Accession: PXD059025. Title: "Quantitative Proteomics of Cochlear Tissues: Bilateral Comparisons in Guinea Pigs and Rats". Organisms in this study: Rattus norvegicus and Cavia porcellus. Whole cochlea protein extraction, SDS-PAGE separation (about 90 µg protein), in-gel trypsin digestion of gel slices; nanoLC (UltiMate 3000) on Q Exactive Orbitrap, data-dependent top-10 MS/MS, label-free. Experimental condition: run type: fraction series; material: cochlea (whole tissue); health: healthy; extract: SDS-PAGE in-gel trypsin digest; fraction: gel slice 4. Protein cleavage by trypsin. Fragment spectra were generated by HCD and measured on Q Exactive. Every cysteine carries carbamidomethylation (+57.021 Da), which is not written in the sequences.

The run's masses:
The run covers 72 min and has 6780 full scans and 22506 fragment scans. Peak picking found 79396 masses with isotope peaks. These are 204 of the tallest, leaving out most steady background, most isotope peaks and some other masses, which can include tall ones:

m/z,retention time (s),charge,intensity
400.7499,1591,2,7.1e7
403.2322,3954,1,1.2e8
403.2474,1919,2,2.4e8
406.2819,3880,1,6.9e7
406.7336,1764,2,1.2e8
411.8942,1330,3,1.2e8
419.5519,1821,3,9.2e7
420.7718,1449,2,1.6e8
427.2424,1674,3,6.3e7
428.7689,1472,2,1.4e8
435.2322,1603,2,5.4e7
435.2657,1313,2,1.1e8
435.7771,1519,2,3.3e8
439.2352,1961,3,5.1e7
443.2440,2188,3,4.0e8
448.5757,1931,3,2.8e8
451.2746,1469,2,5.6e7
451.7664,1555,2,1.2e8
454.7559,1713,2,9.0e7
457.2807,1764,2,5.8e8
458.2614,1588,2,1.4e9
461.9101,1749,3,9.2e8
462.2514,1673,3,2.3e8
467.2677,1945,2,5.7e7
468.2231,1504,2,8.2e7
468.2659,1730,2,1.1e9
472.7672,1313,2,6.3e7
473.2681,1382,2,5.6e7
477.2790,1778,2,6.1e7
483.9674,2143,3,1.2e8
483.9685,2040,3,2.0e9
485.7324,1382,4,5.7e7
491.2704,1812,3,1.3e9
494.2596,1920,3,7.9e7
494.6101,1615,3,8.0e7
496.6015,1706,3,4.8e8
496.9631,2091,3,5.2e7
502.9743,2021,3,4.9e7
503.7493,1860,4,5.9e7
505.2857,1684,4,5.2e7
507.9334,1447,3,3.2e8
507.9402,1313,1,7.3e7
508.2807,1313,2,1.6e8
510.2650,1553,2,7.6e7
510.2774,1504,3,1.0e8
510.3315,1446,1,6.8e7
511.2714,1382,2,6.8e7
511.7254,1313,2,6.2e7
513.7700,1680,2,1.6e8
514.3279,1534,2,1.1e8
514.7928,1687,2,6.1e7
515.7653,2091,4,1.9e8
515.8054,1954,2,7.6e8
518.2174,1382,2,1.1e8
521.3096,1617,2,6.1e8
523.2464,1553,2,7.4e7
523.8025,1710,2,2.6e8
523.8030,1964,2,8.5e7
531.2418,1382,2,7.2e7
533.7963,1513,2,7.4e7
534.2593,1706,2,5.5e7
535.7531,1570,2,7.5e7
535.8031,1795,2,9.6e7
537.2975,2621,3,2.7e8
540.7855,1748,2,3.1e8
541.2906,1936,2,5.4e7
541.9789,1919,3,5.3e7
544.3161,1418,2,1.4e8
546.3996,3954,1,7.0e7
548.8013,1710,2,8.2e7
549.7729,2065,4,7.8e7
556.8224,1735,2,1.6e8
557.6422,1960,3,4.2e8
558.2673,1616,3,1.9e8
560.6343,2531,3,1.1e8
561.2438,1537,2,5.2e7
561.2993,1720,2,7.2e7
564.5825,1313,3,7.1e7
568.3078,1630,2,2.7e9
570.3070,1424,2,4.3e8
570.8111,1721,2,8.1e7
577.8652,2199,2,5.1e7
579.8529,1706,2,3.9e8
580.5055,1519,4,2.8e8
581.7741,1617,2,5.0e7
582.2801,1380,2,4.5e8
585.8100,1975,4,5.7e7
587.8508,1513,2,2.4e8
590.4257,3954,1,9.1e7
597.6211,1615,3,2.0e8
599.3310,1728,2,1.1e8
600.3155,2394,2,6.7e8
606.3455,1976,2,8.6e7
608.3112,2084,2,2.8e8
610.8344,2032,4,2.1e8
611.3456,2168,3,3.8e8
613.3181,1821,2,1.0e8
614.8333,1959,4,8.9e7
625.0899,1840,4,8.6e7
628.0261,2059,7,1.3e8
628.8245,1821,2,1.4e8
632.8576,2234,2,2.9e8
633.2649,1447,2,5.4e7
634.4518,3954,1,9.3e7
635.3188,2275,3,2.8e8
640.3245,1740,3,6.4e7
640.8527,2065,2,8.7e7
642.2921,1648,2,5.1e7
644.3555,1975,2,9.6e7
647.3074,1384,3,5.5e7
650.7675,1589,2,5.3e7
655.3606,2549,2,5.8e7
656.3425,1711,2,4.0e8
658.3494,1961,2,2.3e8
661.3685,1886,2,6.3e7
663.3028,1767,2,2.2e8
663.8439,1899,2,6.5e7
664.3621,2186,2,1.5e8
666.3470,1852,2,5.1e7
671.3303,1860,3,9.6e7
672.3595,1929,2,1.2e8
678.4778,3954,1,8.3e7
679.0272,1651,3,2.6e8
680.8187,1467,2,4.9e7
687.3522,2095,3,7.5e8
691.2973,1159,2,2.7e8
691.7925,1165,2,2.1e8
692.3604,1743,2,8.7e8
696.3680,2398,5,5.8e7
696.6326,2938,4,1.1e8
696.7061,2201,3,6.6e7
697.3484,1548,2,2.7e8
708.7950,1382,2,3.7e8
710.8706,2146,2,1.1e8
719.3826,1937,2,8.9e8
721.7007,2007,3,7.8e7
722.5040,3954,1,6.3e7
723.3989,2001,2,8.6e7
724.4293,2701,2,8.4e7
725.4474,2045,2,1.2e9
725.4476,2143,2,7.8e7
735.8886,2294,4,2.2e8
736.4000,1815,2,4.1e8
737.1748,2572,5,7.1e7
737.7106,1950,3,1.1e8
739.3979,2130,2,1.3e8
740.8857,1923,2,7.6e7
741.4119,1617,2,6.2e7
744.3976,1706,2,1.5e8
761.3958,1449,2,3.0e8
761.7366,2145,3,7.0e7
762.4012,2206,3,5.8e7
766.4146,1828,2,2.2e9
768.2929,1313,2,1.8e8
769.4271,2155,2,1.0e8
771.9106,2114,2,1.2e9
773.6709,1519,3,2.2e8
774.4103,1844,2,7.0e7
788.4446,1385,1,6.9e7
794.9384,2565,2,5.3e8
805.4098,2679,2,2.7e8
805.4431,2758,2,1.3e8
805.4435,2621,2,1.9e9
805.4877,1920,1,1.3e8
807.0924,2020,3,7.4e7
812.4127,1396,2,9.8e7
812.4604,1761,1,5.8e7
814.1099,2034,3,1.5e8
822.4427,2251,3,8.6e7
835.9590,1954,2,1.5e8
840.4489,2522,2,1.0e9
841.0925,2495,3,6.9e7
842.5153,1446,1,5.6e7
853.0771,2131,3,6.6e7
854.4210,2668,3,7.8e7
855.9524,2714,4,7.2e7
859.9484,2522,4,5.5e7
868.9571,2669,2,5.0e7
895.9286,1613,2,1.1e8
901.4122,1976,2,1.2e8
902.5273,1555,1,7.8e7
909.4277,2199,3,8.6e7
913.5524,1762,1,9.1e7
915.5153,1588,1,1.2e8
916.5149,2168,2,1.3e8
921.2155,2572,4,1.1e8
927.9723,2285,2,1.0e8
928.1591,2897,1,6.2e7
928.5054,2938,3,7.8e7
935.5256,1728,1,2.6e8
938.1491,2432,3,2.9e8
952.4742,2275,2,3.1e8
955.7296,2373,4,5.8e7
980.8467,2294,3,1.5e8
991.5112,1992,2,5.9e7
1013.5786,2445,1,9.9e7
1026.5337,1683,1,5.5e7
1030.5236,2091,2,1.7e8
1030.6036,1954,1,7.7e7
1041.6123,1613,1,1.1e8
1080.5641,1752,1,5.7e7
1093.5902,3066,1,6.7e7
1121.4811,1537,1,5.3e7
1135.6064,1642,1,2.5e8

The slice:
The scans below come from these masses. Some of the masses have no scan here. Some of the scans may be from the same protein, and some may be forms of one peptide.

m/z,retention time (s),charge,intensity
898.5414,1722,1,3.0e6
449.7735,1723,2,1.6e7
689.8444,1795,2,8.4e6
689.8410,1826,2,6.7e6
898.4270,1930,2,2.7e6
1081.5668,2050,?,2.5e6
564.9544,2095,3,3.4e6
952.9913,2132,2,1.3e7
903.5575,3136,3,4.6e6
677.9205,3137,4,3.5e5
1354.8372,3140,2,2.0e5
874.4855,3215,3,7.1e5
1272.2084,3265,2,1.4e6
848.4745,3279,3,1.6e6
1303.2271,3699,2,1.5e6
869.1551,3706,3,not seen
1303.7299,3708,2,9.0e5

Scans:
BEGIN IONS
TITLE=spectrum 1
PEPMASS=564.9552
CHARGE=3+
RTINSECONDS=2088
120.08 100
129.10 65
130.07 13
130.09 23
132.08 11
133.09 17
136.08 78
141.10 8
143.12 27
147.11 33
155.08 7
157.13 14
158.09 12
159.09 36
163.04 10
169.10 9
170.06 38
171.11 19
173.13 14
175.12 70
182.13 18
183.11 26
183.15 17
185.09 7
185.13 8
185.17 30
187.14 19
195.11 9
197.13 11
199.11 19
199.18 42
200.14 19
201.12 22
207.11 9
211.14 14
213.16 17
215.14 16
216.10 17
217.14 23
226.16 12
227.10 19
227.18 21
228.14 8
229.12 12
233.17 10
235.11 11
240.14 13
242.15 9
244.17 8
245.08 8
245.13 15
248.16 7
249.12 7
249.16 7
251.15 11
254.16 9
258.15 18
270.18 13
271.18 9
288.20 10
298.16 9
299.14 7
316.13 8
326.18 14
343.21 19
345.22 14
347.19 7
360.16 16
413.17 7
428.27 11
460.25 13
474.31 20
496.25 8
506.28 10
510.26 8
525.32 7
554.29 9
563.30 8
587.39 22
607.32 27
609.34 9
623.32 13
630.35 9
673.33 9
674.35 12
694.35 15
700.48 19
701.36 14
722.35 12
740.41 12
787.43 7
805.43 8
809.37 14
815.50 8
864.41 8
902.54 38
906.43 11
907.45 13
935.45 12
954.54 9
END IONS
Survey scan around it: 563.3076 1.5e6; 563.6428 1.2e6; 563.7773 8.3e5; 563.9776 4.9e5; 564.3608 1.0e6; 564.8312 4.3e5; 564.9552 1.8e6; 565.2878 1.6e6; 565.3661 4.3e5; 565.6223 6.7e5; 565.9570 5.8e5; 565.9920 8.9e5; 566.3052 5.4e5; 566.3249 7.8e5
Ranking:
  WKLPFDPSDTYPAR (confident)
Peak identities: 120.08 (immonium F) | 136.08 (immonium Y) | 158.09 (b(2)(2+)) | 159.09 (immonium W) | 175.12 (y(1)) | 245.13 (y(4)-NH3(2+)) | 254.16 (b(4)-H2O(2+)) | 298.16 (b(2)-NH3) | 326.18 (y(3)-NH3) | 343.21 (y(3)) | 360.16 (int PFD) | 428.27 (b(3)) | 506.28 (y(4)) | 525.32 (b(4)) | 607.32 (y(5)) | 722.35 (y(6)) | 809.37 (y(7)) | 906.43 (y(8))

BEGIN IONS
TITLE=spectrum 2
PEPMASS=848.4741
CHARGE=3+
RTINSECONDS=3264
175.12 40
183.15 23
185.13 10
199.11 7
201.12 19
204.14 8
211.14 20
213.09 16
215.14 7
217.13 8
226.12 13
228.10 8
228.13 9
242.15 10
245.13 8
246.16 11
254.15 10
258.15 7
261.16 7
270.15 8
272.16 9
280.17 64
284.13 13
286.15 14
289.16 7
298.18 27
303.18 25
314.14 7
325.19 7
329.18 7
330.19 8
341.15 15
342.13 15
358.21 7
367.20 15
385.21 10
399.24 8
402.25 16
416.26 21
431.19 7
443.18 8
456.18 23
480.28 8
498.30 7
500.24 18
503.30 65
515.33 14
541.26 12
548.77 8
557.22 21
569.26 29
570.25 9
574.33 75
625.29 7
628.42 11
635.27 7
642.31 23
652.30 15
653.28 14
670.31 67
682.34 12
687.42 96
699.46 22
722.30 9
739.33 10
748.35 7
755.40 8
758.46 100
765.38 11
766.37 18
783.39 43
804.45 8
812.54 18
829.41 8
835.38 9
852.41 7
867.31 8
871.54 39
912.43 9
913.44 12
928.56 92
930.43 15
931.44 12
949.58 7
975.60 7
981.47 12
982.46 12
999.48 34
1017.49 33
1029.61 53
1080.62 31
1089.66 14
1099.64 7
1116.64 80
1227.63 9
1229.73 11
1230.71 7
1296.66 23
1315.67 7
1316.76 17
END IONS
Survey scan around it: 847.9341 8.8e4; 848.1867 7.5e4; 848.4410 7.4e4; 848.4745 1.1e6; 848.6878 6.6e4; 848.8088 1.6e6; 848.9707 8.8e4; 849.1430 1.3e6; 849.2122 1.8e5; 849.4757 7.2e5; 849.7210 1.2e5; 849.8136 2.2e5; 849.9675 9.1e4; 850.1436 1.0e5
Ranking:
  TPDENIIFSPLSISTGLALASLGAR (fairly confident)
Peak identities: 175.12 (y(1)) | 183.15 (int PL-CO) | 185.13 (int LA) | 199.11 (b(2)) | 201.12 (int LS) | 211.14 (int PL) | 213.09 (int PD) | 228.13 (int NI) | 242.15 (int GLA) | 246.16 (y(2)) | 254.15 (int TGL-H2O) | 258.15 (int SLG) | 261.16 (int IF) | 272.16 (int TGL) | 280.17 (int SPL-H2O) | 286.15 (y(3)-NH3) | 298.18 (int SPL) | 303.18 (y(3)) | 314.14 (b(3)) | 329.18 (int ASLG) | 342.13 (int PDE) | 385.21 (int SPLS) | 399.24 (y(4)-NH3) | 416.26 (y(4)) | 443.18 (b(4)) | 456.18 (int PDEN) | 503.30 (y(5)) | 557.22 (b(5)) | 569.26 (int PDENI) | 574.33 (y(6)) | 642.31 (a(6)) | 652.30 (b(6)-H2O) | 653.28 (b(6)-NH3) | 670.31 (b(6)) | 682.34 (int PDENII) | 687.42 (y(7)) | 755.40 (a(7)) | 758.46 (y(8)) | 765.38 (b(7)-H2O) | 766.37 (b(7)-NH3) | 783.39 (b(7)) | 871.54 (y(9)) | 913.44 (b(8)-NH3) | 928.56 (y(10)) | 999.48 (b(9)-H2O) | 1017.49 (b(9)) | 1029.61 (y(11)) | 1116.64 (y(12)) | 1227.63 (b(11)) | 1229.73 (y(13)) | 1296.66 (b(12)-H2O) | 1316.76 (y(14))

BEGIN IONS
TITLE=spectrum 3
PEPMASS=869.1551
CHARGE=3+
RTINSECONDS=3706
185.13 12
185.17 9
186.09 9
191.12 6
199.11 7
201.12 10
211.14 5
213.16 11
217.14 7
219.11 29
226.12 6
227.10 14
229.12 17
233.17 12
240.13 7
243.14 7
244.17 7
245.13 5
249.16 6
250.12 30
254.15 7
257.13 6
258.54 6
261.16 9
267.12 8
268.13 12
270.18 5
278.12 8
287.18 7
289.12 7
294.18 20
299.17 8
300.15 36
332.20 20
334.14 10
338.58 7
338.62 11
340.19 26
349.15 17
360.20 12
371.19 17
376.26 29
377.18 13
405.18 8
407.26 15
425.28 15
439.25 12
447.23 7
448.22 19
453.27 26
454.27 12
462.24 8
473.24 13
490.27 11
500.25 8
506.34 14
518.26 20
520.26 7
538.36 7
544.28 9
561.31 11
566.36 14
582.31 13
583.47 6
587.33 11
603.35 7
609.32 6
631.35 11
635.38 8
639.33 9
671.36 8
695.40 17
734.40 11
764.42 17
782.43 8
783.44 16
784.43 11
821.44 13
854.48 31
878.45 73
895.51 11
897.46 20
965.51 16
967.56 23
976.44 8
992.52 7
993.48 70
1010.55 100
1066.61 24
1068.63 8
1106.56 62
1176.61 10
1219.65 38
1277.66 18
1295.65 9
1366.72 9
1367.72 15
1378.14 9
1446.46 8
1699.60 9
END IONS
Ranking:
  IPELIESLDPSTMLVLANYVLFK (confident)
Peak identities: 211.14 (b(2)) | 294.18 (y(2)) | 299.17 (int LAN) | 340.19 (b(3)) | 349.15 (int ANY) | 377.18 (int NYV) | 407.26 (y(3)) | 425.28 (a(4)) | 448.22 (int ANYV) | 453.27 (b(4)) | 462.24 (int LANY) | 490.27 (int NYVL) | 506.34 (y(4)) | 538.36 (a(5)) | 566.36 (b(5)) | 582.31 (int PELIE) | 695.40 (b(6)) | 764.42 (b(7)-H2O) | 782.43 (b(7)) | 783.44 (y(6)) | 854.48 (y(7)) | 895.51 (b(8)) | 967.56 (y(8)) | 992.52 (b(9)-H2O) | 1010.55 (b(9)) | 1176.61 (b(11)-H2O) | 1277.66 (b(12)-H2O)
Likely interfering peptide: ADIAFLIDGSFNIGQR [z=2] - 300.15 (b(3)) | 360.20 (y(3)) | 371.19 (b(4)) | 518.26 (b(5)) | 587.33 (y(5)) | 734.40 (y(6)) | 878.45 (y(8)) | 993.48 (y(9)) | 1106.56 (y(10)) | 1219.65 (y(11)) | 1366.72 (y(12))

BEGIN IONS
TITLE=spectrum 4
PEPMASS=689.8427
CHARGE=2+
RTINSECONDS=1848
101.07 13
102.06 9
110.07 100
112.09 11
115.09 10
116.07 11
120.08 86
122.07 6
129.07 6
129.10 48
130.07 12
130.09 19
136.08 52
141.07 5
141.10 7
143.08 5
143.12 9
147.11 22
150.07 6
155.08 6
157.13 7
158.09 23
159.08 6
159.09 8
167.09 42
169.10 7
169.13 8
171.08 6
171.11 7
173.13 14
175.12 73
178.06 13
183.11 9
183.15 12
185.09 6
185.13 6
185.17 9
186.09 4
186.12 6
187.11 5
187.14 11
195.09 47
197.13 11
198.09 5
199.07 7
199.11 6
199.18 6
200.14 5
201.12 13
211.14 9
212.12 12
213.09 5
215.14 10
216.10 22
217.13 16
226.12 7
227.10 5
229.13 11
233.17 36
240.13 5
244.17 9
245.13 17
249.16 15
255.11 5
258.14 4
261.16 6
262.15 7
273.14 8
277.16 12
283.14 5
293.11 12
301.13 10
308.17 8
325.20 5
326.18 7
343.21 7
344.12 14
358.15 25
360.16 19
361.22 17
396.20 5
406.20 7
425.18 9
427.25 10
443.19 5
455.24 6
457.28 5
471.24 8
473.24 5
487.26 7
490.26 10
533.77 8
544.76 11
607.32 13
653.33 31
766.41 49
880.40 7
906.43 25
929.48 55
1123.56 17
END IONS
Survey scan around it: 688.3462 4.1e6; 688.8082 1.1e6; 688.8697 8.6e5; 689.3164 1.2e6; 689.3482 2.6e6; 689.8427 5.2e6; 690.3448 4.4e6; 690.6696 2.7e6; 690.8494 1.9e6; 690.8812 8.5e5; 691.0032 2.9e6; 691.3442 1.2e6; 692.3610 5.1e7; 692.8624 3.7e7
Against scan 1, this peptide measures about 314.17 Da lighter. Recurring here: scan 1's y(1), y(3), y(5) and y(8). Moved by the same mass: that scan's b(4) to 211.14 (b(2) here).
Ranking:
  LPFDPSDTYPAR (fairly confident)
Peak identities: 112.09 (immonium R-NH3) | 120.08 (immonium F) | 136.08 (immonium Y) | 158.09 (y(1)-NH3) | 175.12 (y(1)) | 183.15 (a(2)) | 211.14 (b(2)) | 229.13 (y(2)-NH3) | 325.20 (y(3)-H2O) | 326.18 (y(3)-NH3) | 343.21 (y(3)) | 360.16 (int PFD) | 473.24 (b(4)) | 607.32 (y(5)) | 906.43 (y(8))

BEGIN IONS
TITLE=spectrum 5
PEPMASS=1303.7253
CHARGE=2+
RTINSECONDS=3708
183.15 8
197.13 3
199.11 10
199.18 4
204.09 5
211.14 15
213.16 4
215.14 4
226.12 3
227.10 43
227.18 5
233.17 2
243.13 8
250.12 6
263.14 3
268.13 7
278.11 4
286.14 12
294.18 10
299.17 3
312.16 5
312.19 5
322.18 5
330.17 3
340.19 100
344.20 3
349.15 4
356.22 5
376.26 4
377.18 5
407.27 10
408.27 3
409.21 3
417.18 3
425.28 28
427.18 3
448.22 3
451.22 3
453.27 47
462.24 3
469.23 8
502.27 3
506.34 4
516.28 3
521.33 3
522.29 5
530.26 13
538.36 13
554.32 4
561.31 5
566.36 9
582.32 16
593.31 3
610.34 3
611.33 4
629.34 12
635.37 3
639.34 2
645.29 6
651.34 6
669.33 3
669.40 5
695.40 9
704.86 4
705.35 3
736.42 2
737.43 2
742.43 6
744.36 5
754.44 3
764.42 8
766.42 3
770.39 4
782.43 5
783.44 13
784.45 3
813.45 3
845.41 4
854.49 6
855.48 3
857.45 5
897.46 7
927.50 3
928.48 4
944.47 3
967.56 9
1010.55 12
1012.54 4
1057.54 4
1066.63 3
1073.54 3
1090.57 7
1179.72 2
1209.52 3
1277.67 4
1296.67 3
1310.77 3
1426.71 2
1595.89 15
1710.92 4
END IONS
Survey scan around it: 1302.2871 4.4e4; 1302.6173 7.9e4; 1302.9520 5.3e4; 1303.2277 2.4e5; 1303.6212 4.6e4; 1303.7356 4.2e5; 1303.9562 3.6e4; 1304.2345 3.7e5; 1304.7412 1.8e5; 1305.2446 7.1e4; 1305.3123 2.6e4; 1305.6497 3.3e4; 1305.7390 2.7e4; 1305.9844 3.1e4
Ranking:
  IPELIESLDPSTMLVLANYVLFK via the M+1 peak (confident)
Peak identities: 183.15 (a(2)) | 199.11 (int PE-CO) | 199.18 (int LI-CO) | 211.14 (b(2)) | 213.16 (int LV) | 215.14 (int EL-CO) | 227.10 (int PE) | 227.18 (int LI) | 243.13 (int EL) | 250.12 (int NY-CO) | 263.14 (int YV) | 268.13 (int PST-H2O) | 278.11 (int NY) | 286.14 (int PST) | 294.18 (y(2)) | 299.17 (int LAN) | 312.16 (int IES-H2O) | 312.19 (a(3)) | 322.18 (b(3)-H2O) | 330.17 (int IES) | 340.19 (b(3)) | 344.20 (int MLV) | 349.15 (int ANY) | 356.22 (int ELI) | 377.18 (int NYV) | 407.27 (y(3)) | 417.18 (int PSTM) | 425.28 (a(4)) | 448.22 (int ANYV) | 453.27 (b(4)) | 462.24 (int LANY) | 506.34 (y(4)) | 530.26 (int PSTML) | 538.36 (a(5)) | 566.36 (b(5)) | 582.32 (int PELIE) | 629.34 (int PSTMLV) | 669.40 (y(5)) | 695.40 (b(6)) | 754.44 (a(7)) | 764.42 (b(7)-H2O) | 766.42 (y(6)-NH3) | 782.43 (b(7)) | 783.44 (y(6)) | 854.49 (y(7)) | 967.56 (y(8)) | 1010.55 (b(9)) | 1066.63 (y(9)) | 1179.72 (y(10)) | 1277.67 (b(12)-H2O) | 1310.77 (y(11)) | 1426.71 (b(13)) | 1595.89 (y(14)) | 1710.92 (y(15))

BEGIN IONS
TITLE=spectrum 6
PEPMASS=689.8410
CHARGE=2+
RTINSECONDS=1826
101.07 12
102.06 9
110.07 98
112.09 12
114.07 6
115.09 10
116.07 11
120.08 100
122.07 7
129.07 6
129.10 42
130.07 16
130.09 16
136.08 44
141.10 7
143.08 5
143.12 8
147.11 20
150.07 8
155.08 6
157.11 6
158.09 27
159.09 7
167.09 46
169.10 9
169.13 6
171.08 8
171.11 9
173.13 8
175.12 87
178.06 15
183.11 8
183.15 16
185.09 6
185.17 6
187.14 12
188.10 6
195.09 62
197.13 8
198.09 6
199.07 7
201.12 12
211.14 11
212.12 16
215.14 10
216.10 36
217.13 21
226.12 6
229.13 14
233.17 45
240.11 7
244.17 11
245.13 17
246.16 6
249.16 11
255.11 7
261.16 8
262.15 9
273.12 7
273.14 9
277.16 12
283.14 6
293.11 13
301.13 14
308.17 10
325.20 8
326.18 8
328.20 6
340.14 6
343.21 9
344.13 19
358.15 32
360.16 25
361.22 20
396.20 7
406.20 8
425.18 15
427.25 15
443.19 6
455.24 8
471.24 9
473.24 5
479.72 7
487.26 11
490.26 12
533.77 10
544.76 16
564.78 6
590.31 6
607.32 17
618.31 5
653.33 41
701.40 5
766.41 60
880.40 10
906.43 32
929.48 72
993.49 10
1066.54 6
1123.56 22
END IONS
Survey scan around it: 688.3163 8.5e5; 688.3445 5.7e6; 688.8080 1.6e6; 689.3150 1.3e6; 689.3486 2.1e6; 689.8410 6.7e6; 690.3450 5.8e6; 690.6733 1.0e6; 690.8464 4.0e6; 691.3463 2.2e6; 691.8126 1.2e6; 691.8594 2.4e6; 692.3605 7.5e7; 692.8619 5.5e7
The same precursor as scan 4 and at about the same time. Recurring here: that scan's b(2), b(4), y(1), y(3), y(5) and y(8).
Ranking:
  LPFDPSDTYPAR (confident)
Peak identities: 112.09 (immonium R-NH3) | 120.08 (immonium F) | 136.08 (immonium Y) | 157.11 (y(1)-H2O) | 158.09 (y(1)-NH3) | 175.12 (y(1)) | 183.15 (a(2)) | 211.14 (b(2)) | 229.13 (y(2)-NH3) | 246.16 (y(2)) | 326.18 (y(3)-NH3) | 343.21 (y(3)) | 360.16 (int PFD) | 473.24 (b(4)) | 607.32 (y(5)) | 906.43 (y(8))

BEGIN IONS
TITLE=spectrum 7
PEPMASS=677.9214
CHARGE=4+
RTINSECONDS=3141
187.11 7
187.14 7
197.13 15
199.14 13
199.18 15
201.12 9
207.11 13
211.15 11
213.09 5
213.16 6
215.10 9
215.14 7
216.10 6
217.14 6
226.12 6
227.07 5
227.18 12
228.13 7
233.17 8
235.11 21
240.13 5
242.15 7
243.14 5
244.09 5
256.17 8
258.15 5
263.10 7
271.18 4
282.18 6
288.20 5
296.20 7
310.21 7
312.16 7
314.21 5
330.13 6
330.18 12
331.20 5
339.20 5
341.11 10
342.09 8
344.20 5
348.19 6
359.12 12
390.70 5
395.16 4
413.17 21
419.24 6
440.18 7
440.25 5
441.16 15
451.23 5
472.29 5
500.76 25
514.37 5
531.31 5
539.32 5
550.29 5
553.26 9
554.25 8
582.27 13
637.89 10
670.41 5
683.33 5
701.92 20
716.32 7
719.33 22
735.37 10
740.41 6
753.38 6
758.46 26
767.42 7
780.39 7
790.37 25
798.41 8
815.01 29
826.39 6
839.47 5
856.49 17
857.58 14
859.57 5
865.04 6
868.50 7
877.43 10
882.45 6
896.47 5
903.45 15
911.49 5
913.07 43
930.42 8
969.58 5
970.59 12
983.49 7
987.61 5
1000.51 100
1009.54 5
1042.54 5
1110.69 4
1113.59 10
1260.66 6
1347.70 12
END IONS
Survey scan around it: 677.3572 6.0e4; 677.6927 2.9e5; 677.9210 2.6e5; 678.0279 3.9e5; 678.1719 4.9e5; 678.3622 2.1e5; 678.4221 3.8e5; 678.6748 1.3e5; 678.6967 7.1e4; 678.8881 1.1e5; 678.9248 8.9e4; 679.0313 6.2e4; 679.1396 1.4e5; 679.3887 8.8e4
Ranking:
  VVLTSGLVDPVILQFNRPFVLIIR (fairly confident)
Peak identities: 199.14 (b(2)) | 271.18 (y(2)-NH3) | 288.20 (y(2)) | 514.37 (y(4)) | 539.32 (b(6)-H2O) | 637.89 (y(10)(2+)) | 670.41 (b(7)) | 701.92 (y(11)(2+)) | 758.46 (y(12)(2+)) | 815.01 (y(13)(2+)) | 913.07 (y(15)(2+)) | 970.59 (y(16)(2+)) | 1110.69 (y(9)-NH3)
Likely interfering peptide: QDDVLISFLPLAHMFER [z=3] - 244.09 (b(2)) | 359.12 (b(3)) | 451.23 (y(3)) | 582.27 (y(4)) | 719.33 (y(5)) | 790.37 (y(6)) | 903.45 (y(7)) | 1000.51 (y(8)) | 1113.59 (y(9)) | 1260.66 (y(10)) | 1347.70 (y(11))

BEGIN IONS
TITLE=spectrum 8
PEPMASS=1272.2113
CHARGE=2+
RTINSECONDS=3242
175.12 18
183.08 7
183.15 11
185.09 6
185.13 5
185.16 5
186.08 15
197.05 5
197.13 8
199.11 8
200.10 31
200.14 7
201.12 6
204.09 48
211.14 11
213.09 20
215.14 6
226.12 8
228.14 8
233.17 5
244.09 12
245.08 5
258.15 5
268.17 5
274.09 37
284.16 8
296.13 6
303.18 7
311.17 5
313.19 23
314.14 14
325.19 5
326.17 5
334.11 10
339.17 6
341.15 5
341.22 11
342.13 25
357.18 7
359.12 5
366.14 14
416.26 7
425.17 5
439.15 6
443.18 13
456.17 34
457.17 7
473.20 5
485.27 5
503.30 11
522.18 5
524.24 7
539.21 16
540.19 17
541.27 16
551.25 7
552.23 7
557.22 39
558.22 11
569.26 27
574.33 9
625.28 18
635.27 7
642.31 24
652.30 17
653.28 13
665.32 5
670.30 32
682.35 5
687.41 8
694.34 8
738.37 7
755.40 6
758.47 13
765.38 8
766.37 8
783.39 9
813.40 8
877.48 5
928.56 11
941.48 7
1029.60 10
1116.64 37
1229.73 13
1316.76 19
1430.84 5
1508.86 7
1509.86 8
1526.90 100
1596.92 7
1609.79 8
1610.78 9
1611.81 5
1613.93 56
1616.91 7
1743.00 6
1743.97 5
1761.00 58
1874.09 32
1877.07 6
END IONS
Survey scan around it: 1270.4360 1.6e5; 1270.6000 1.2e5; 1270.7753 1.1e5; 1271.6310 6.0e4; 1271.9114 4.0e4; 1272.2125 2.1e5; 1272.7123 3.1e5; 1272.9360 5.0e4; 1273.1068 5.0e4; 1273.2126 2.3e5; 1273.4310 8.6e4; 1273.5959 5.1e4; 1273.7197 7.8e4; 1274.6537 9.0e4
The same neutral mass as scan 2, in a different charge state and at about the same time. The peaks in common include scan 2's y(5), y(6), y(7), y(10), y(11), y(12), y(13) and y(14).
Ranking:
  TPDENIIFSPLSISTGLALASLGAR (fairly confident)
Peak identities: 175.12 (y(1)) | 183.15 (int PL-CO) | 185.09 (int SP) | 185.13 (int LA) | 199.11 (b(2)) | 200.14 (int NI-CO) | 201.12 (int LS) | 211.14 (int PL) | 213.09 (int PD) | 228.14 (int NI) | 244.09 (int EN) | 245.08 (int DE) | 258.15 (int SLG) | 296.13 (b(3)-H2O) | 303.18 (y(3)) | 314.14 (b(3)) | 339.17 (int ENI-H2O) | 341.22 (int NII) | 342.13 (int PDE) | 357.18 (int ENI) | 359.12 (int DEN) | 416.26 (y(4)) | 425.17 (b(4)-H2O) | 443.18 (b(4)) | 456.17 (int PDEN) | 503.30 (y(5)) | 539.21 (b(5)-H2O) | 540.19 (b(5)-NH3) | 557.22 (b(5)) | 569.26 (int PDENI) | 574.33 (y(6)) | 642.31 (a(6)) | 652.30 (b(6)-H2O) | 653.28 (b(6)-NH3) | 670.30 (b(6)) | 682.35 (int PDENII) | 687.41 (y(7)) | 755.40 (a(7)) | 765.38 (b(7)-H2O) | 766.37 (b(7)-NH3) | 783.39 (b(7)) | 928.56 (y(10)) | 1029.60 (y(11)) | 1116.64 (y(12)) | 1229.73 (y(13)) | 1316.76 (y(14)) | 1509.86 (y(16)-NH3) | 1526.90 (y(16)) | 1596.92 (y(17)-NH3) | 1613.93 (y(17)) | 1743.00 (y(18)-H2O) | 1743.97 (y(18)-NH3) | 1761.00 (y(18)) | 1874.09 (y(19))

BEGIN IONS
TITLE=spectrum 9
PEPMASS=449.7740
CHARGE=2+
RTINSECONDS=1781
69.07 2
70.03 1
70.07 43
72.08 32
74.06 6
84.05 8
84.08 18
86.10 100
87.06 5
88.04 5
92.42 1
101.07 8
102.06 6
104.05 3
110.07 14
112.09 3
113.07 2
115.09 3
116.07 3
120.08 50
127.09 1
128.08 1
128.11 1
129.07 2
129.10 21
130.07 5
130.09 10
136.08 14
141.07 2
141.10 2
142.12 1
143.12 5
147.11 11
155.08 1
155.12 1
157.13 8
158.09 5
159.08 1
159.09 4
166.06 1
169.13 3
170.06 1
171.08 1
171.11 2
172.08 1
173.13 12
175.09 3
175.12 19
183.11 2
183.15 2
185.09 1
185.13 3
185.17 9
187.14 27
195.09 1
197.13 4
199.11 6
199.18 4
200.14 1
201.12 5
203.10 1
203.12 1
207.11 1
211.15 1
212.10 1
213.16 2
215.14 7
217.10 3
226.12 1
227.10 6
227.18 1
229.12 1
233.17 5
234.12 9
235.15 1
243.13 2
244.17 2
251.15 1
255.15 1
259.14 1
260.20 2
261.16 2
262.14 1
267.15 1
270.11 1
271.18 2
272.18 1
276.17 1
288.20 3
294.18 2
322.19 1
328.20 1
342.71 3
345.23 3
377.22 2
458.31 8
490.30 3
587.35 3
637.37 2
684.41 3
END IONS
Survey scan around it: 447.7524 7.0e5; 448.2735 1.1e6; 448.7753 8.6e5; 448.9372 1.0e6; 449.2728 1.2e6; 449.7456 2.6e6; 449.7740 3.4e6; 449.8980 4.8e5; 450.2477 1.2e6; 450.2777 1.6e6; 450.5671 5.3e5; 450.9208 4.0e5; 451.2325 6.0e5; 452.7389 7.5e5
Ranking:
  TLPELGIR (confident)
Peak identities: 70.07 (immonium P) | 74.06 (a(1)) | 84.05 (immonium E-H2O) | 86.10 (immonium L/I) | 102.06 (immonium E) | 112.09 (immonium R-NH3) | 158.09 (y(1)-NH3) | 175.12 (y(1)) | 187.14 (a(2)) | 197.13 (b(2)-H2O) | 215.14 (b(2)) | 271.18 (y(2)-NH3) | 288.20 (y(2)) | 294.18 (y(5)(2+)) | 328.20 (y(3)-NH3) | 342.71 (y(6)(2+)) | 345.23 (y(3)) | 458.31 (y(4)) | 587.35 (y(5)) | 684.41 (y(6))

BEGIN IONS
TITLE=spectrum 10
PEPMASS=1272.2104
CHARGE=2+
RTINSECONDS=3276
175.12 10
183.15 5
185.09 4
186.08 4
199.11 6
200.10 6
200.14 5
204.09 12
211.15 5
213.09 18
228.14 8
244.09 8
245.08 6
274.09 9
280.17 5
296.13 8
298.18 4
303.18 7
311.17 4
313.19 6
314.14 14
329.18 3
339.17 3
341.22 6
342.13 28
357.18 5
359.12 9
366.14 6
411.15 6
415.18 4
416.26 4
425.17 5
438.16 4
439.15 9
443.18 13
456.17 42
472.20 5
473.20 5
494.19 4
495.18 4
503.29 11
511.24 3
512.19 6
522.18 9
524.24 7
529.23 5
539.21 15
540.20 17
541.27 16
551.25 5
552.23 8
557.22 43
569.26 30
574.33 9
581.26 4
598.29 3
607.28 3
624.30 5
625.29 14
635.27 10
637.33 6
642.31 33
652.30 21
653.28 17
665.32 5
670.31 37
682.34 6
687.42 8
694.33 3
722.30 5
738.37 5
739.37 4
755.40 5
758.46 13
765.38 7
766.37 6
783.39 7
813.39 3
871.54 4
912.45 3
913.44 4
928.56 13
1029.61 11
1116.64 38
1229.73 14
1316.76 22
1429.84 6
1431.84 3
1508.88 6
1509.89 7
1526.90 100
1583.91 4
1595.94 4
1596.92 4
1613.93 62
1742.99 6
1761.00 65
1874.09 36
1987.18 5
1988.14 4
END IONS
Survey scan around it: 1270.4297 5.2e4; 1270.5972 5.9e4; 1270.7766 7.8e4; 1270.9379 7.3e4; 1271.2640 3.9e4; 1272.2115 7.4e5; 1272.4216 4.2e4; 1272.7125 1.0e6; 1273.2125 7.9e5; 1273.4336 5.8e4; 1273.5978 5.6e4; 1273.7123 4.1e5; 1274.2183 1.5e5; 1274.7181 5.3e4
The same precursor as scan 8. The peaks in common include scan 8's y(11), y(12), y(13), y(14), y(16), y(17), y(18) and y(19).
Ranking:
  TPDENIIFSPLSISTGLALASLGAR (fairly confident)
Peak identities: 175.12 (y(1)) | 183.15 (int PL-CO) | 185.09 (int SP) | 199.11 (b(2)) | 200.14 (int NI-CO) | 211.15 (int PL) | 213.09 (int PD) | 228.14 (int NI) | 244.09 (int EN) | 245.08 (int DE) | 280.17 (int SPL-H2O) | 296.13 (b(3)-H2O) | 298.18 (int SPL) | 303.18 (y(3)) | 314.14 (b(3)) | 329.18 (int ASLG) | 339.17 (int ENI-H2O) | 341.22 (int NII) | 342.13 (int PDE) | 357.18 (int ENI) | 359.12 (int DEN) | 415.18 (a(4)) | 416.26 (y(4)) | 425.17 (b(4)-H2O) | 443.18 (b(4)) | 456.17 (int PDEN) | 472.20 (int DENI) | 503.29 (y(5)) | 529.23 (a(5)) | 539.21 (b(5)-H2O) | 540.20 (b(5)-NH3) | 557.22 (b(5)) | 569.26 (int PDENI) | 574.33 (y(6)) | 642.31 (a(6)) | 652.30 (b(6)-H2O) | 653.28 (b(6)-NH3) | 670.31 (b(6)) | 682.34 (int PDENII) | 687.42 (y(7)) | 758.46 (y(8)) | 765.38 (b(7)-H2O) | 766.37 (b(7)-NH3) | 783.39 (b(7)) | 871.54 (y(9)) | 912.45 (b(8)-H2O) | 913.44 (b(8)-NH3) | 928.56 (y(10)) | 1029.61 (y(11)) | 1116.64 (y(12)) | 1229.73 (y(13)) | 1316.76 (y(14)) | 1429.84 (y(15)) | 1508.88 (y(16)-H2O) | 1509.89 (y(16)-H2O iso1) | 1526.90 (y(16)) | 1613.93 (y(17)) | 1742.99 (y(18)-H2O) | 1761.00 (y(18)) | 1874.09 (y(19)) | 1987.18 (y(20))

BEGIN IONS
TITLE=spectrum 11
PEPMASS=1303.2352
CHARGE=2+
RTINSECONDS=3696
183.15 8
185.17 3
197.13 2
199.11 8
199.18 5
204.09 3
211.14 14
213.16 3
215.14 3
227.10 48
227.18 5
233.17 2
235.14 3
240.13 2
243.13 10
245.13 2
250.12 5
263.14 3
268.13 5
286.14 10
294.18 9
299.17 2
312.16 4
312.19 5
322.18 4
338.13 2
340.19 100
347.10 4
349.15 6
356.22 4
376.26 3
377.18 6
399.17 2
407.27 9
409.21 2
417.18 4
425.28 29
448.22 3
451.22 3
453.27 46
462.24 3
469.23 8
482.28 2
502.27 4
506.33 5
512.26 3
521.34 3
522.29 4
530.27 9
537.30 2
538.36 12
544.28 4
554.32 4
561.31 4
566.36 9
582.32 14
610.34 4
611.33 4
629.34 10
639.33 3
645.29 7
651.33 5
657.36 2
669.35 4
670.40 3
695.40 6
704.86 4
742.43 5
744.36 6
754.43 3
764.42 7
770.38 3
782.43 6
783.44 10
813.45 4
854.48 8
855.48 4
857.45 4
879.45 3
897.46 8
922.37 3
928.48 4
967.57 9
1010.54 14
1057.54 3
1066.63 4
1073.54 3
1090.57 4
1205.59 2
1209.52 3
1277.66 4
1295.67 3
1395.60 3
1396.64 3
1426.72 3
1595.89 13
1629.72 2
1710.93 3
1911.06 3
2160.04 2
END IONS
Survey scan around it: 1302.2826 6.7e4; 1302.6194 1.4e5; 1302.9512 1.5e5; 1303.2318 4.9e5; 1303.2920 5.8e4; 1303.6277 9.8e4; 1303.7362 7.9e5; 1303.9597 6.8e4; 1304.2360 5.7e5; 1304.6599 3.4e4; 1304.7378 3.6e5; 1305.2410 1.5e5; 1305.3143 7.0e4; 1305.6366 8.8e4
The same neutral mass as scan 3, in a different charge state and at about the same time. Shared peaks include scan 3's b(7), b(9), y(2), y(3), y(4), y(6), y(7) and y(8).
Ranking:
  IPELIESLDPSTMLVLANYVLFK (fairly confident)
Peak identities: 183.15 (a(2)) | 185.17 (int LV-CO) | 199.11 (int PE-CO) | 199.18 (int LI-CO) | 211.14 (b(2)) | 213.16 (int LV) | 215.14 (int EL-CO) | 227.10 (int PE) | 227.18 (int LI) | 235.14 (int YV-CO) | 243.13 (int EL) | 245.13 (int ML) | 263.14 (int YV) | 268.13 (int PST-H2O) | 286.14 (int PST) | 294.18 (y(2)) | 299.17 (int LAN) | 312.19 (a(3)) | 322.18 (b(3)-H2O) | 340.19 (b(3)) | 349.15 (int ANY) | 356.22 (int ELI) | 377.18 (int NYV) | 407.27 (y(3)) | 417.18 (int PSTM) | 425.28 (a(4)) | 448.22 (int ANYV) | 453.27 (b(4)) | 462.24 (int LANY) | 506.33 (y(4)) | 530.27 (int PSTML) | 538.36 (a(5)) | 566.36 (b(5)) | 582.32 (int PELIE) | 629.34 (int PSTMLV) | 695.40 (b(6)) | 754.43 (a(7)) | 764.42 (b(7)-H2O) | 782.43 (b(7)) | 783.44 (y(6)) | 854.48 (y(7)) | 967.57 (y(8)) | 1010.54 (b(9)) | 1066.63 (y(9)) | 1277.66 (b(12)-H2O) | 1295.67 (b(12)) | 1426.72 (b(13)) | 1595.89 (y(14)) | 1710.93 (y(15)) | 1911.06 (y(17))

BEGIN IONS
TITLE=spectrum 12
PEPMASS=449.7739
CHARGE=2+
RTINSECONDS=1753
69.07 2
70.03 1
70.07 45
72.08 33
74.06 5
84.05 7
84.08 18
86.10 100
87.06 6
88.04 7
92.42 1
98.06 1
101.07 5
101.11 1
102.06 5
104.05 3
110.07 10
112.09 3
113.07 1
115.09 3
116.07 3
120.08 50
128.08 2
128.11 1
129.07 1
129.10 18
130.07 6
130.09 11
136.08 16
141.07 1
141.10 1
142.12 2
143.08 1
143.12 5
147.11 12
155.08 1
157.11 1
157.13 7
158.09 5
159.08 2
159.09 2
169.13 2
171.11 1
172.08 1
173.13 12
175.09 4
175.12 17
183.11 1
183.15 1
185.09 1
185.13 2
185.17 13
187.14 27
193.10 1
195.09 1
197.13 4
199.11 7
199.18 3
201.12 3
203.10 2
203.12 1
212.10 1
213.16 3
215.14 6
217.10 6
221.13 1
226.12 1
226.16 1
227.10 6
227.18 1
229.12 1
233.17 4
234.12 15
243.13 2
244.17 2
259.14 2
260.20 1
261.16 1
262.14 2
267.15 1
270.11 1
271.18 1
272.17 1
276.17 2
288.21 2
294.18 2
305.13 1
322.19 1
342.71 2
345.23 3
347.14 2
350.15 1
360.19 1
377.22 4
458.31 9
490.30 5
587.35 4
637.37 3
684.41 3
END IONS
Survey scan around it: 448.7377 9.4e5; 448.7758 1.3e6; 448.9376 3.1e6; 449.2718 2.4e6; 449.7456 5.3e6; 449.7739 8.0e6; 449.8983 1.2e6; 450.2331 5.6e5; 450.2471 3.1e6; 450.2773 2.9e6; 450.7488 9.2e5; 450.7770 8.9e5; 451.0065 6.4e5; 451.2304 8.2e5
The same precursor as scan 9 and at about the same time. Shared peaks include that scan's y(1), y(2), y(3), y(4), y(5), y(5)(2+), y(6) and y(6)(2+).
Ranking:
  TLPELGIR (confident)
Peak identities: 70.07 (immonium P) | 74.06 (a(1)) | 84.05 (immonium E-H2O) | 86.10 (immonium L/I) | 102.06 (immonium E) | 112.09 (immonium R-NH3) | 157.11 (y(1)-H2O) | 158.09 (y(1)-NH3) | 175.12 (y(1)) | 187.14 (a(2)) | 197.13 (b(2)-H2O) | 215.14 (b(2)) | 271.18 (y(2)-NH3) | 288.21 (y(2)) | 294.18 (y(5)(2+)) | 342.71 (y(6)(2+)) | 345.23 (y(3)) | 458.31 (y(4)) | 587.35 (y(5)) | 684.41 (y(6))

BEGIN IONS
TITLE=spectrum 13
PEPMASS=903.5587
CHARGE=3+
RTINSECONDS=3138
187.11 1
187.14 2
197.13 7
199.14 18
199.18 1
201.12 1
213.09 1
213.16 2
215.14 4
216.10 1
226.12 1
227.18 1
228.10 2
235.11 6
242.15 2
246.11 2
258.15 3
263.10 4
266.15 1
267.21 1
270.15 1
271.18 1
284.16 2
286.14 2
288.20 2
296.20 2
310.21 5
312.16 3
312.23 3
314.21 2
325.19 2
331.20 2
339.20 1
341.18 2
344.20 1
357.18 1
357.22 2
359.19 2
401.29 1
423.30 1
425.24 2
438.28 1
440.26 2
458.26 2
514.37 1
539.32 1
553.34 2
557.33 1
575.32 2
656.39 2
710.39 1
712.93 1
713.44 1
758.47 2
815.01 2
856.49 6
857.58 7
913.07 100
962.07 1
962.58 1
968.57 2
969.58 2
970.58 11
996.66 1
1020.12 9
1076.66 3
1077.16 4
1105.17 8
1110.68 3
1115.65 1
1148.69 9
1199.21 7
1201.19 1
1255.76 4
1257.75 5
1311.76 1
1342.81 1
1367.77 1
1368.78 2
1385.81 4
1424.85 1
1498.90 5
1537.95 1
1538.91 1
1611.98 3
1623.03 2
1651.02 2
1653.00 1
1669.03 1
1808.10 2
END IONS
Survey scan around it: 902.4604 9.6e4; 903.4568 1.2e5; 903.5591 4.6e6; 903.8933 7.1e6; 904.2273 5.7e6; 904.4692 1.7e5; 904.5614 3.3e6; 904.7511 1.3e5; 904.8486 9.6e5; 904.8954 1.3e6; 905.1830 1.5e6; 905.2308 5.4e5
Same neutral mass as scan 7, in a different charge state and at about the same time. Recurring here: that scan's b(2), y(2), y(4), y(12)(2+), y(13)(2+), y(15)(2+) and y(16)(2+).
Ranking:
  VVLTSGLVDPVILQFNRPFVLIIR (fairly confident)
Peak identities: 187.14 (int LT-CO) | 197.13 (int PV) | 199.14 (b(2)) | 199.18 (int IL-CO) | 213.09 (int DP) | 213.16 (int VL) | 215.14 (int LT) | 227.18 (int IL) | 228.10 (int TSG-H2O) | 242.15 (int LQ) | 246.11 (int TSG) | 258.15 (int SGL) | 271.18 (y(2)-NH3) | 288.20 (y(2)) | 296.20 (int VLT-H2O) | 310.21 (int PVI) | 312.16 (int VDP) | 312.23 (b(3)) | 314.21 (int VLT) | 344.20 (int PFV) | 357.22 (int SGLV) | 359.19 (int LTSG) | 401.29 (y(3)) | 423.30 (int PVIL) | 425.24 (int LVDP) | 514.37 (y(4)) | 539.32 (b(6)-H2O) | 557.33 (b(6)) | 758.47 (y(12)(2+)) | 815.01 (y(13)(2+)) | 857.58 (y(7)) | 913.07 (y(15)(2+)) | 962.07 (y(16)-NH3(2+)) | 970.58 (y(16)(2+)) | 1020.12 (y(17)(2+)) | 1076.66 (y(18)(2+)) | 1077.16 (y(18)(2+) iso1) | 1105.17 (y(19)(2+)) | 1110.68 (y(9)-NH3) | 1148.69 (y(20)(2+)) | 1199.21 (y(21)(2+)) | 1255.76 (y(22)(2+)) | 1257.75 (y(10)-NH3) | 1385.81 (y(11)-NH3) | 1498.90 (y(12)-NH3) | 1611.98 (y(13)-NH3) | 1808.10 (y(15)-NH3)

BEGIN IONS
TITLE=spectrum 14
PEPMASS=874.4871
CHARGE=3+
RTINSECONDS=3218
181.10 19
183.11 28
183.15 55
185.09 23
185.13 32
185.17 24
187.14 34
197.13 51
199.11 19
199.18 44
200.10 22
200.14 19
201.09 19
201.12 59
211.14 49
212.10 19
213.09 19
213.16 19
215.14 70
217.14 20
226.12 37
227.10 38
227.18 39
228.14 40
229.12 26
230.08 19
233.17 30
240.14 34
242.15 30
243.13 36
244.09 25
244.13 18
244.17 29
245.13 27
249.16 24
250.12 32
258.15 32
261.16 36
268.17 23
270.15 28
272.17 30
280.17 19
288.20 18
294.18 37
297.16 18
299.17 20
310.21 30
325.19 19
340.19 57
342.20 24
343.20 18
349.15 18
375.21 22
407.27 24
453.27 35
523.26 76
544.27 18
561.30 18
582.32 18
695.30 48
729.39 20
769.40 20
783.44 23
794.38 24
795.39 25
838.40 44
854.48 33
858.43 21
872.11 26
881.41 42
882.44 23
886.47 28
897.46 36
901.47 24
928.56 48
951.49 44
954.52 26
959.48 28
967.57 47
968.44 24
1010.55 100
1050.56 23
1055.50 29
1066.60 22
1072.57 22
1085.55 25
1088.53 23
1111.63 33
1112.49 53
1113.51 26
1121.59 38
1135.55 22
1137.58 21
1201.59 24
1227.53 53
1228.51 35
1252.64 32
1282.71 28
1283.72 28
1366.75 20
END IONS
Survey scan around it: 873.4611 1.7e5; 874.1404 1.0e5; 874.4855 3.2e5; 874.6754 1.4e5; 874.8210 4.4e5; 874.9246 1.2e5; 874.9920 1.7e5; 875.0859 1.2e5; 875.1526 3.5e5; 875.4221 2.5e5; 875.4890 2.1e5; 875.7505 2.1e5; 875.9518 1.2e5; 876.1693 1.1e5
Relative to scan 11, the neutral mass is about 15.98 Da heavier. The peaks in common include scan 11's b(3), b(4), b(9), y(2), y(3), y(6), y(7) and y(8).
Ranking:
  IPELIESLDPSTM(ox)LVLANYVLFK (fairly confident)
Peak identities: 183.15 (a(2)) | 211.14 (b(2)) | 294.18 (y(2)) | 340.19 (b(3)) | 407.27 (y(3)) | 453.27 (b(4)) | 783.44 (y(6)) | 854.48 (y(7)) | 967.57 (y(8)) | 1010.55 (b(9))

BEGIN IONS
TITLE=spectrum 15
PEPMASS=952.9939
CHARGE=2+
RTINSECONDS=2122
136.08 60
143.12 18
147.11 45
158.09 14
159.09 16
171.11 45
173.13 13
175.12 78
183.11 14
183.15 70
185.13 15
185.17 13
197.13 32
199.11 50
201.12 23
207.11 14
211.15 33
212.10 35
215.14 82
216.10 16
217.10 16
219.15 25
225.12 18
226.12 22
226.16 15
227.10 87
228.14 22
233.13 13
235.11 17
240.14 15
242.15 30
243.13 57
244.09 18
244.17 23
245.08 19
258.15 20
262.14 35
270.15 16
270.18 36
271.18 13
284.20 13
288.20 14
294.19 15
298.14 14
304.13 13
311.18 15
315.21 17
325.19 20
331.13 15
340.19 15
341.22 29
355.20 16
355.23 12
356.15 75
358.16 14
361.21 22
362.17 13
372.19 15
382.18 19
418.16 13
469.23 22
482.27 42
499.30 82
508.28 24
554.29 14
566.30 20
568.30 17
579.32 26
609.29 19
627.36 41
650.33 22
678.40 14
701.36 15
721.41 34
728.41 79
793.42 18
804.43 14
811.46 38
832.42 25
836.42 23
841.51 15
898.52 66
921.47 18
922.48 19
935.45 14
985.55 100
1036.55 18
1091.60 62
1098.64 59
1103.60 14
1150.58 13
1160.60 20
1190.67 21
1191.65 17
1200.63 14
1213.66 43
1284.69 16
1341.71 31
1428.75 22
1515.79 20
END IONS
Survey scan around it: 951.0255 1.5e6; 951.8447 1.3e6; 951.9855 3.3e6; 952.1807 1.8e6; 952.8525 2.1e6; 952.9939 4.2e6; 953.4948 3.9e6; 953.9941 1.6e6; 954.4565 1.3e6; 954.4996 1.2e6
Ranking:
  ELFSSGADLSGITGAPNLR (confident)
Peak identities: 158.09 (y(1)-NH3) | 175.12 (y(1)) | 215.14 (a(2)) | 216.10 (int SGA) | 225.12 (b(2)-H2O) | 226.12 (int GAP) | 240.14 (int LSG-H2O) | 243.13 (b(2)) | 244.09 (int GAD) | 258.15 (int LSG) | 271.18 (y(2)-NH3) | 288.20 (y(2)) | 325.19 (int PNL) | 331.13 (int SGAD) | 372.19 (b(3)-H2O) | 482.27 (y(4)-NH3) | 499.30 (y(4)) | 627.36 (y(6)) | 728.41 (y(7)) | 841.51 (y(8)) | 898.52 (y(9)) | 985.55 (y(10)) | 1098.64 (y(11)) | 1213.66 (y(12)) | 1284.69 (y(13)) | 1341.71 (y(14)) | 1428.75 (y(15)) | 1515.79 (y(16))

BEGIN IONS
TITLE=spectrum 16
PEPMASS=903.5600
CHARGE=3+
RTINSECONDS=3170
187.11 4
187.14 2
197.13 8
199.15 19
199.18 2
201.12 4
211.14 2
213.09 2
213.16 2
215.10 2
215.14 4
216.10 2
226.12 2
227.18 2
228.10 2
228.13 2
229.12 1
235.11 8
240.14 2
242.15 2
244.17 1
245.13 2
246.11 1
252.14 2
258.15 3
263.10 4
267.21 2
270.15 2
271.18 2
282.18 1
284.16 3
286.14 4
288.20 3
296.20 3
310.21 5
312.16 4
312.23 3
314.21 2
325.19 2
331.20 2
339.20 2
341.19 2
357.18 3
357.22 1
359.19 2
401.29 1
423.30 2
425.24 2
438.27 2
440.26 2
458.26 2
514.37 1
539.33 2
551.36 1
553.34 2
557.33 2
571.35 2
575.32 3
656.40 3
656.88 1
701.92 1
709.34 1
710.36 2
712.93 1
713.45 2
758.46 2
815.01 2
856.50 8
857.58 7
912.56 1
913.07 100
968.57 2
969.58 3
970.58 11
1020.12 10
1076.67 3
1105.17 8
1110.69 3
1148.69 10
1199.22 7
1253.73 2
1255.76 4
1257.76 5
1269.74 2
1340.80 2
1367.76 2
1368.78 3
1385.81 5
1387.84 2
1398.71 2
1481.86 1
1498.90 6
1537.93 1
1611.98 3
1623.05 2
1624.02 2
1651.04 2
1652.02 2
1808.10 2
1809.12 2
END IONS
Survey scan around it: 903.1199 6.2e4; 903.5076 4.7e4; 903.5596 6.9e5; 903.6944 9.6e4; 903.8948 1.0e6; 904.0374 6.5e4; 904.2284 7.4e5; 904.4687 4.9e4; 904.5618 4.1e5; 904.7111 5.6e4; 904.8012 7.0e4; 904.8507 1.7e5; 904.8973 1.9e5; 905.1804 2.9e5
Same neutral mass as scan 7, in a different charge state and at about the same time. Shared peaks include scan 7's b(2), y(2), y(4), y(11)(2+), y(12)(2+), y(13)(2+), y(15)(2+) and y(16)(2+).
Ranking:
  VVLTSGLVDPVILQFNRPFVLIIR (fairly confident)
Peak identities: 187.11 (int VD-CO) | 187.14 (int LT-CO) | 197.13 (int PV) | 199.15 (b(2)) | 199.18 (int IL-CO) | 213.09 (int DP) | 213.16 (int VL) | 215.10 (int VD) | 215.14 (int LT) | 227.18 (int IL) | 228.10 (int TSG-H2O) | 240.14 (int SGL-H2O) | 242.15 (int LQ) | 245.13 (int PF) | 246.11 (int TSG) | 258.15 (int SGL) | 271.18 (y(2)-NH3) | 288.20 (y(2)) | 296.20 (int VLT-H2O) | 310.21 (int PVI) | 312.16 (int VDP) | 312.23 (b(3)) | 314.21 (int VLT) | 357.22 (int SGLV) | 359.19 (int LTSG) | 401.29 (y(3)) | 423.30 (int PVIL) | 425.24 (int LVDP) | 514.37 (y(4)) | 539.33 (b(6)-H2O) | 551.36 (int PVILQ) | 557.33 (b(6)) | 701.92 (y(11)(2+)) | 758.46 (y(12)(2+)) | 815.01 (y(13)(2+)) | 913.07 (y(15)(2+)) | 970.58 (y(16)(2+)) | 1020.12 (y(17)(2+)) | 1076.67 (y(18)(2+)) | 1105.17 (y(19)(2+)) | 1110.69 (y(9)-NH3) | 1148.69 (y(20)(2+)) | 1199.22 (y(21)(2+)) | 1255.76 (y(22)(2+)) | 1257.76 (y(10)-NH3) | 1385.81 (y(11)-NH3) | 1498.90 (y(12)-NH3) | 1611.98 (y(13)-NH3) | 1808.10 (y(15)-NH3)

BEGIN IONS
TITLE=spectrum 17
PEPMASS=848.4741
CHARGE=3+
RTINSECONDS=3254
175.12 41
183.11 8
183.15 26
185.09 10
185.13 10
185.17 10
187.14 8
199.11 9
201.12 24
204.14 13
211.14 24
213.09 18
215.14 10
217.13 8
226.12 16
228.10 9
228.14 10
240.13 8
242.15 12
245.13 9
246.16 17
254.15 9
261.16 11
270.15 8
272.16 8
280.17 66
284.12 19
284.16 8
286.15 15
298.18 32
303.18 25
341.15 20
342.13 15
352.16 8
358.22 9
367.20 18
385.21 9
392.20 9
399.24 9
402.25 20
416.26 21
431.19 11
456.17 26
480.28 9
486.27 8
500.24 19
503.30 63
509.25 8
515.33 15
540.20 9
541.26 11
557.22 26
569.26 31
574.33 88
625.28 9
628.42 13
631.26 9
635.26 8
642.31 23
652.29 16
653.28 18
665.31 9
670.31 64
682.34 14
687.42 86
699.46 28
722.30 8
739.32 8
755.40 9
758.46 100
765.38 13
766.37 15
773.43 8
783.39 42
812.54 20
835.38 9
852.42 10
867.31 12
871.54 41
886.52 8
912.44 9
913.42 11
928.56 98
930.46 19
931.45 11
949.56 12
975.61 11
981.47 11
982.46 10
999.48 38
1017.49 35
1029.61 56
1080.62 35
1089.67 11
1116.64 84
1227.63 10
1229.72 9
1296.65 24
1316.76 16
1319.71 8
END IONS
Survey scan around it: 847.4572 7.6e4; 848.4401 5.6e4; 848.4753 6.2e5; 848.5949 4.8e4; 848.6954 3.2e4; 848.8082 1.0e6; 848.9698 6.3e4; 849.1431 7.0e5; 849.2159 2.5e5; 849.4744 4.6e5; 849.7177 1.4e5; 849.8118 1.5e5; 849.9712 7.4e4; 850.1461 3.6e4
The same precursor as scan 2 and at about the same time. The peaks in common include that scan's y(7), y(8), y(9), y(10), y(11), y(12), y(13) and y(14).
Ranking:
  TPDENIIFSPLSISTGLALASLGAR (fairly confident)
Peak identities: 175.12 (y(1)) | 183.11 (int LS-H2O) | 183.15 (int PL-CO) | 185.09 (int SP) | 185.13 (int LA) | 199.11 (b(2)) | 201.12 (int LS) | 211.14 (int PL) | 213.09 (int PD) | 228.14 (int NI) | 242.15 (int GLA) | 246.16 (y(2)) | 254.15 (int TGL-H2O) | 261.16 (int IF) | 272.16 (int TGL) | 280.17 (int SPL-H2O) | 286.15 (y(3)-NH3) | 298.18 (int SPL) | 303.18 (y(3)) | 342.13 (int PDE) | 385.21 (int SPLS) | 399.24 (y(4)-NH3) | 416.26 (y(4)) | 456.17 (int PDEN) | 486.27 (y(5)-NH3) | 503.30 (y(5)) | 540.20 (b(5)-NH3) | 557.22 (b(5)) | 569.26 (int PDENI) | 574.33 (y(6)) | 642.31 (a(6)) | 652.29 (b(6)-H2O) | 653.28 (b(6)-NH3) | 670.31 (b(6)) | 682.34 (int PDENII) | 687.42 (y(7)) | 755.40 (a(7)) | 758.46 (y(8)) | 765.38 (b(7)-H2O) | 766.37 (b(7)-NH3) | 783.39 (b(7)) | 871.54 (y(9)) | 928.56 (y(10)) | 930.46 (b(8)) | 999.48 (b(9)-H2O) | 1017.49 (b(9)) | 1029.61 (y(11)) | 1116.64 (y(12)) | 1227.63 (b(11)) | 1229.72 (y(13)) | 1296.65 (b(12)-H2O) | 1316.76 (y(14))

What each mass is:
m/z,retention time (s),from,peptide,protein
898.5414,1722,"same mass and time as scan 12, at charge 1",TLPELGIR,SERPINA3
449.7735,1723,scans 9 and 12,TLPELGIR,SERPINA3
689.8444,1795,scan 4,LPFDPSDTYPAR,SERPINA3
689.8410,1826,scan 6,LPFDPSDTYPAR,SERPINA3
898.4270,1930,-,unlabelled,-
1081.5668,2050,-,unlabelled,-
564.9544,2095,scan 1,WKLPFDPSDTYPAR,SERPINA3
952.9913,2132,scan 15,ELFSSGADLSGITGAPNLR,SERPINA3
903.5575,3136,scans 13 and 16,VVLTSGLVDPVILQFNRPFVLIIR,SERPINA3
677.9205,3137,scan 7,VVLTSGLVDPVILQFNRPFVLIIR,SERPINA3
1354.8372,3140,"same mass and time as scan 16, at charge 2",VVLTSGLVDPVILQFNRPFVLIIR,SERPINA3
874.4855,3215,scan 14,IPELIESLDPSTM(ox)LVLANYVLFK,SERPINA3
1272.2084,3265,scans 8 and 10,TPDENIIFSPLSISTGLALASLGAR,SERPINA3
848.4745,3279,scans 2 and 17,TPDENIIFSPLSISTGLALASLGAR,SERPINA3
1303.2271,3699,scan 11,IPELIESLDPSTMLVLANYVLFK,SERPINA3
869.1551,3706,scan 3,IPELIESLDPSTMLVLANYVLFK,SERPINA3
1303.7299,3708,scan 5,IPELIESLDPSTMLVLANYVLFK via the M+1 peak,SERPINA3

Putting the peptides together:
- Scans 1, 2, 3, 4, 5, 6, 7, 8, 9, 10, 11, 12, 13, 14, 15, 16 and 17: 7 peptides of Serpin family A member 3 (SERPINA3, H0WD53). These scans cover residues 67-91, 191-213, 216-229, 326-352 and 379-402 of its 421 residues.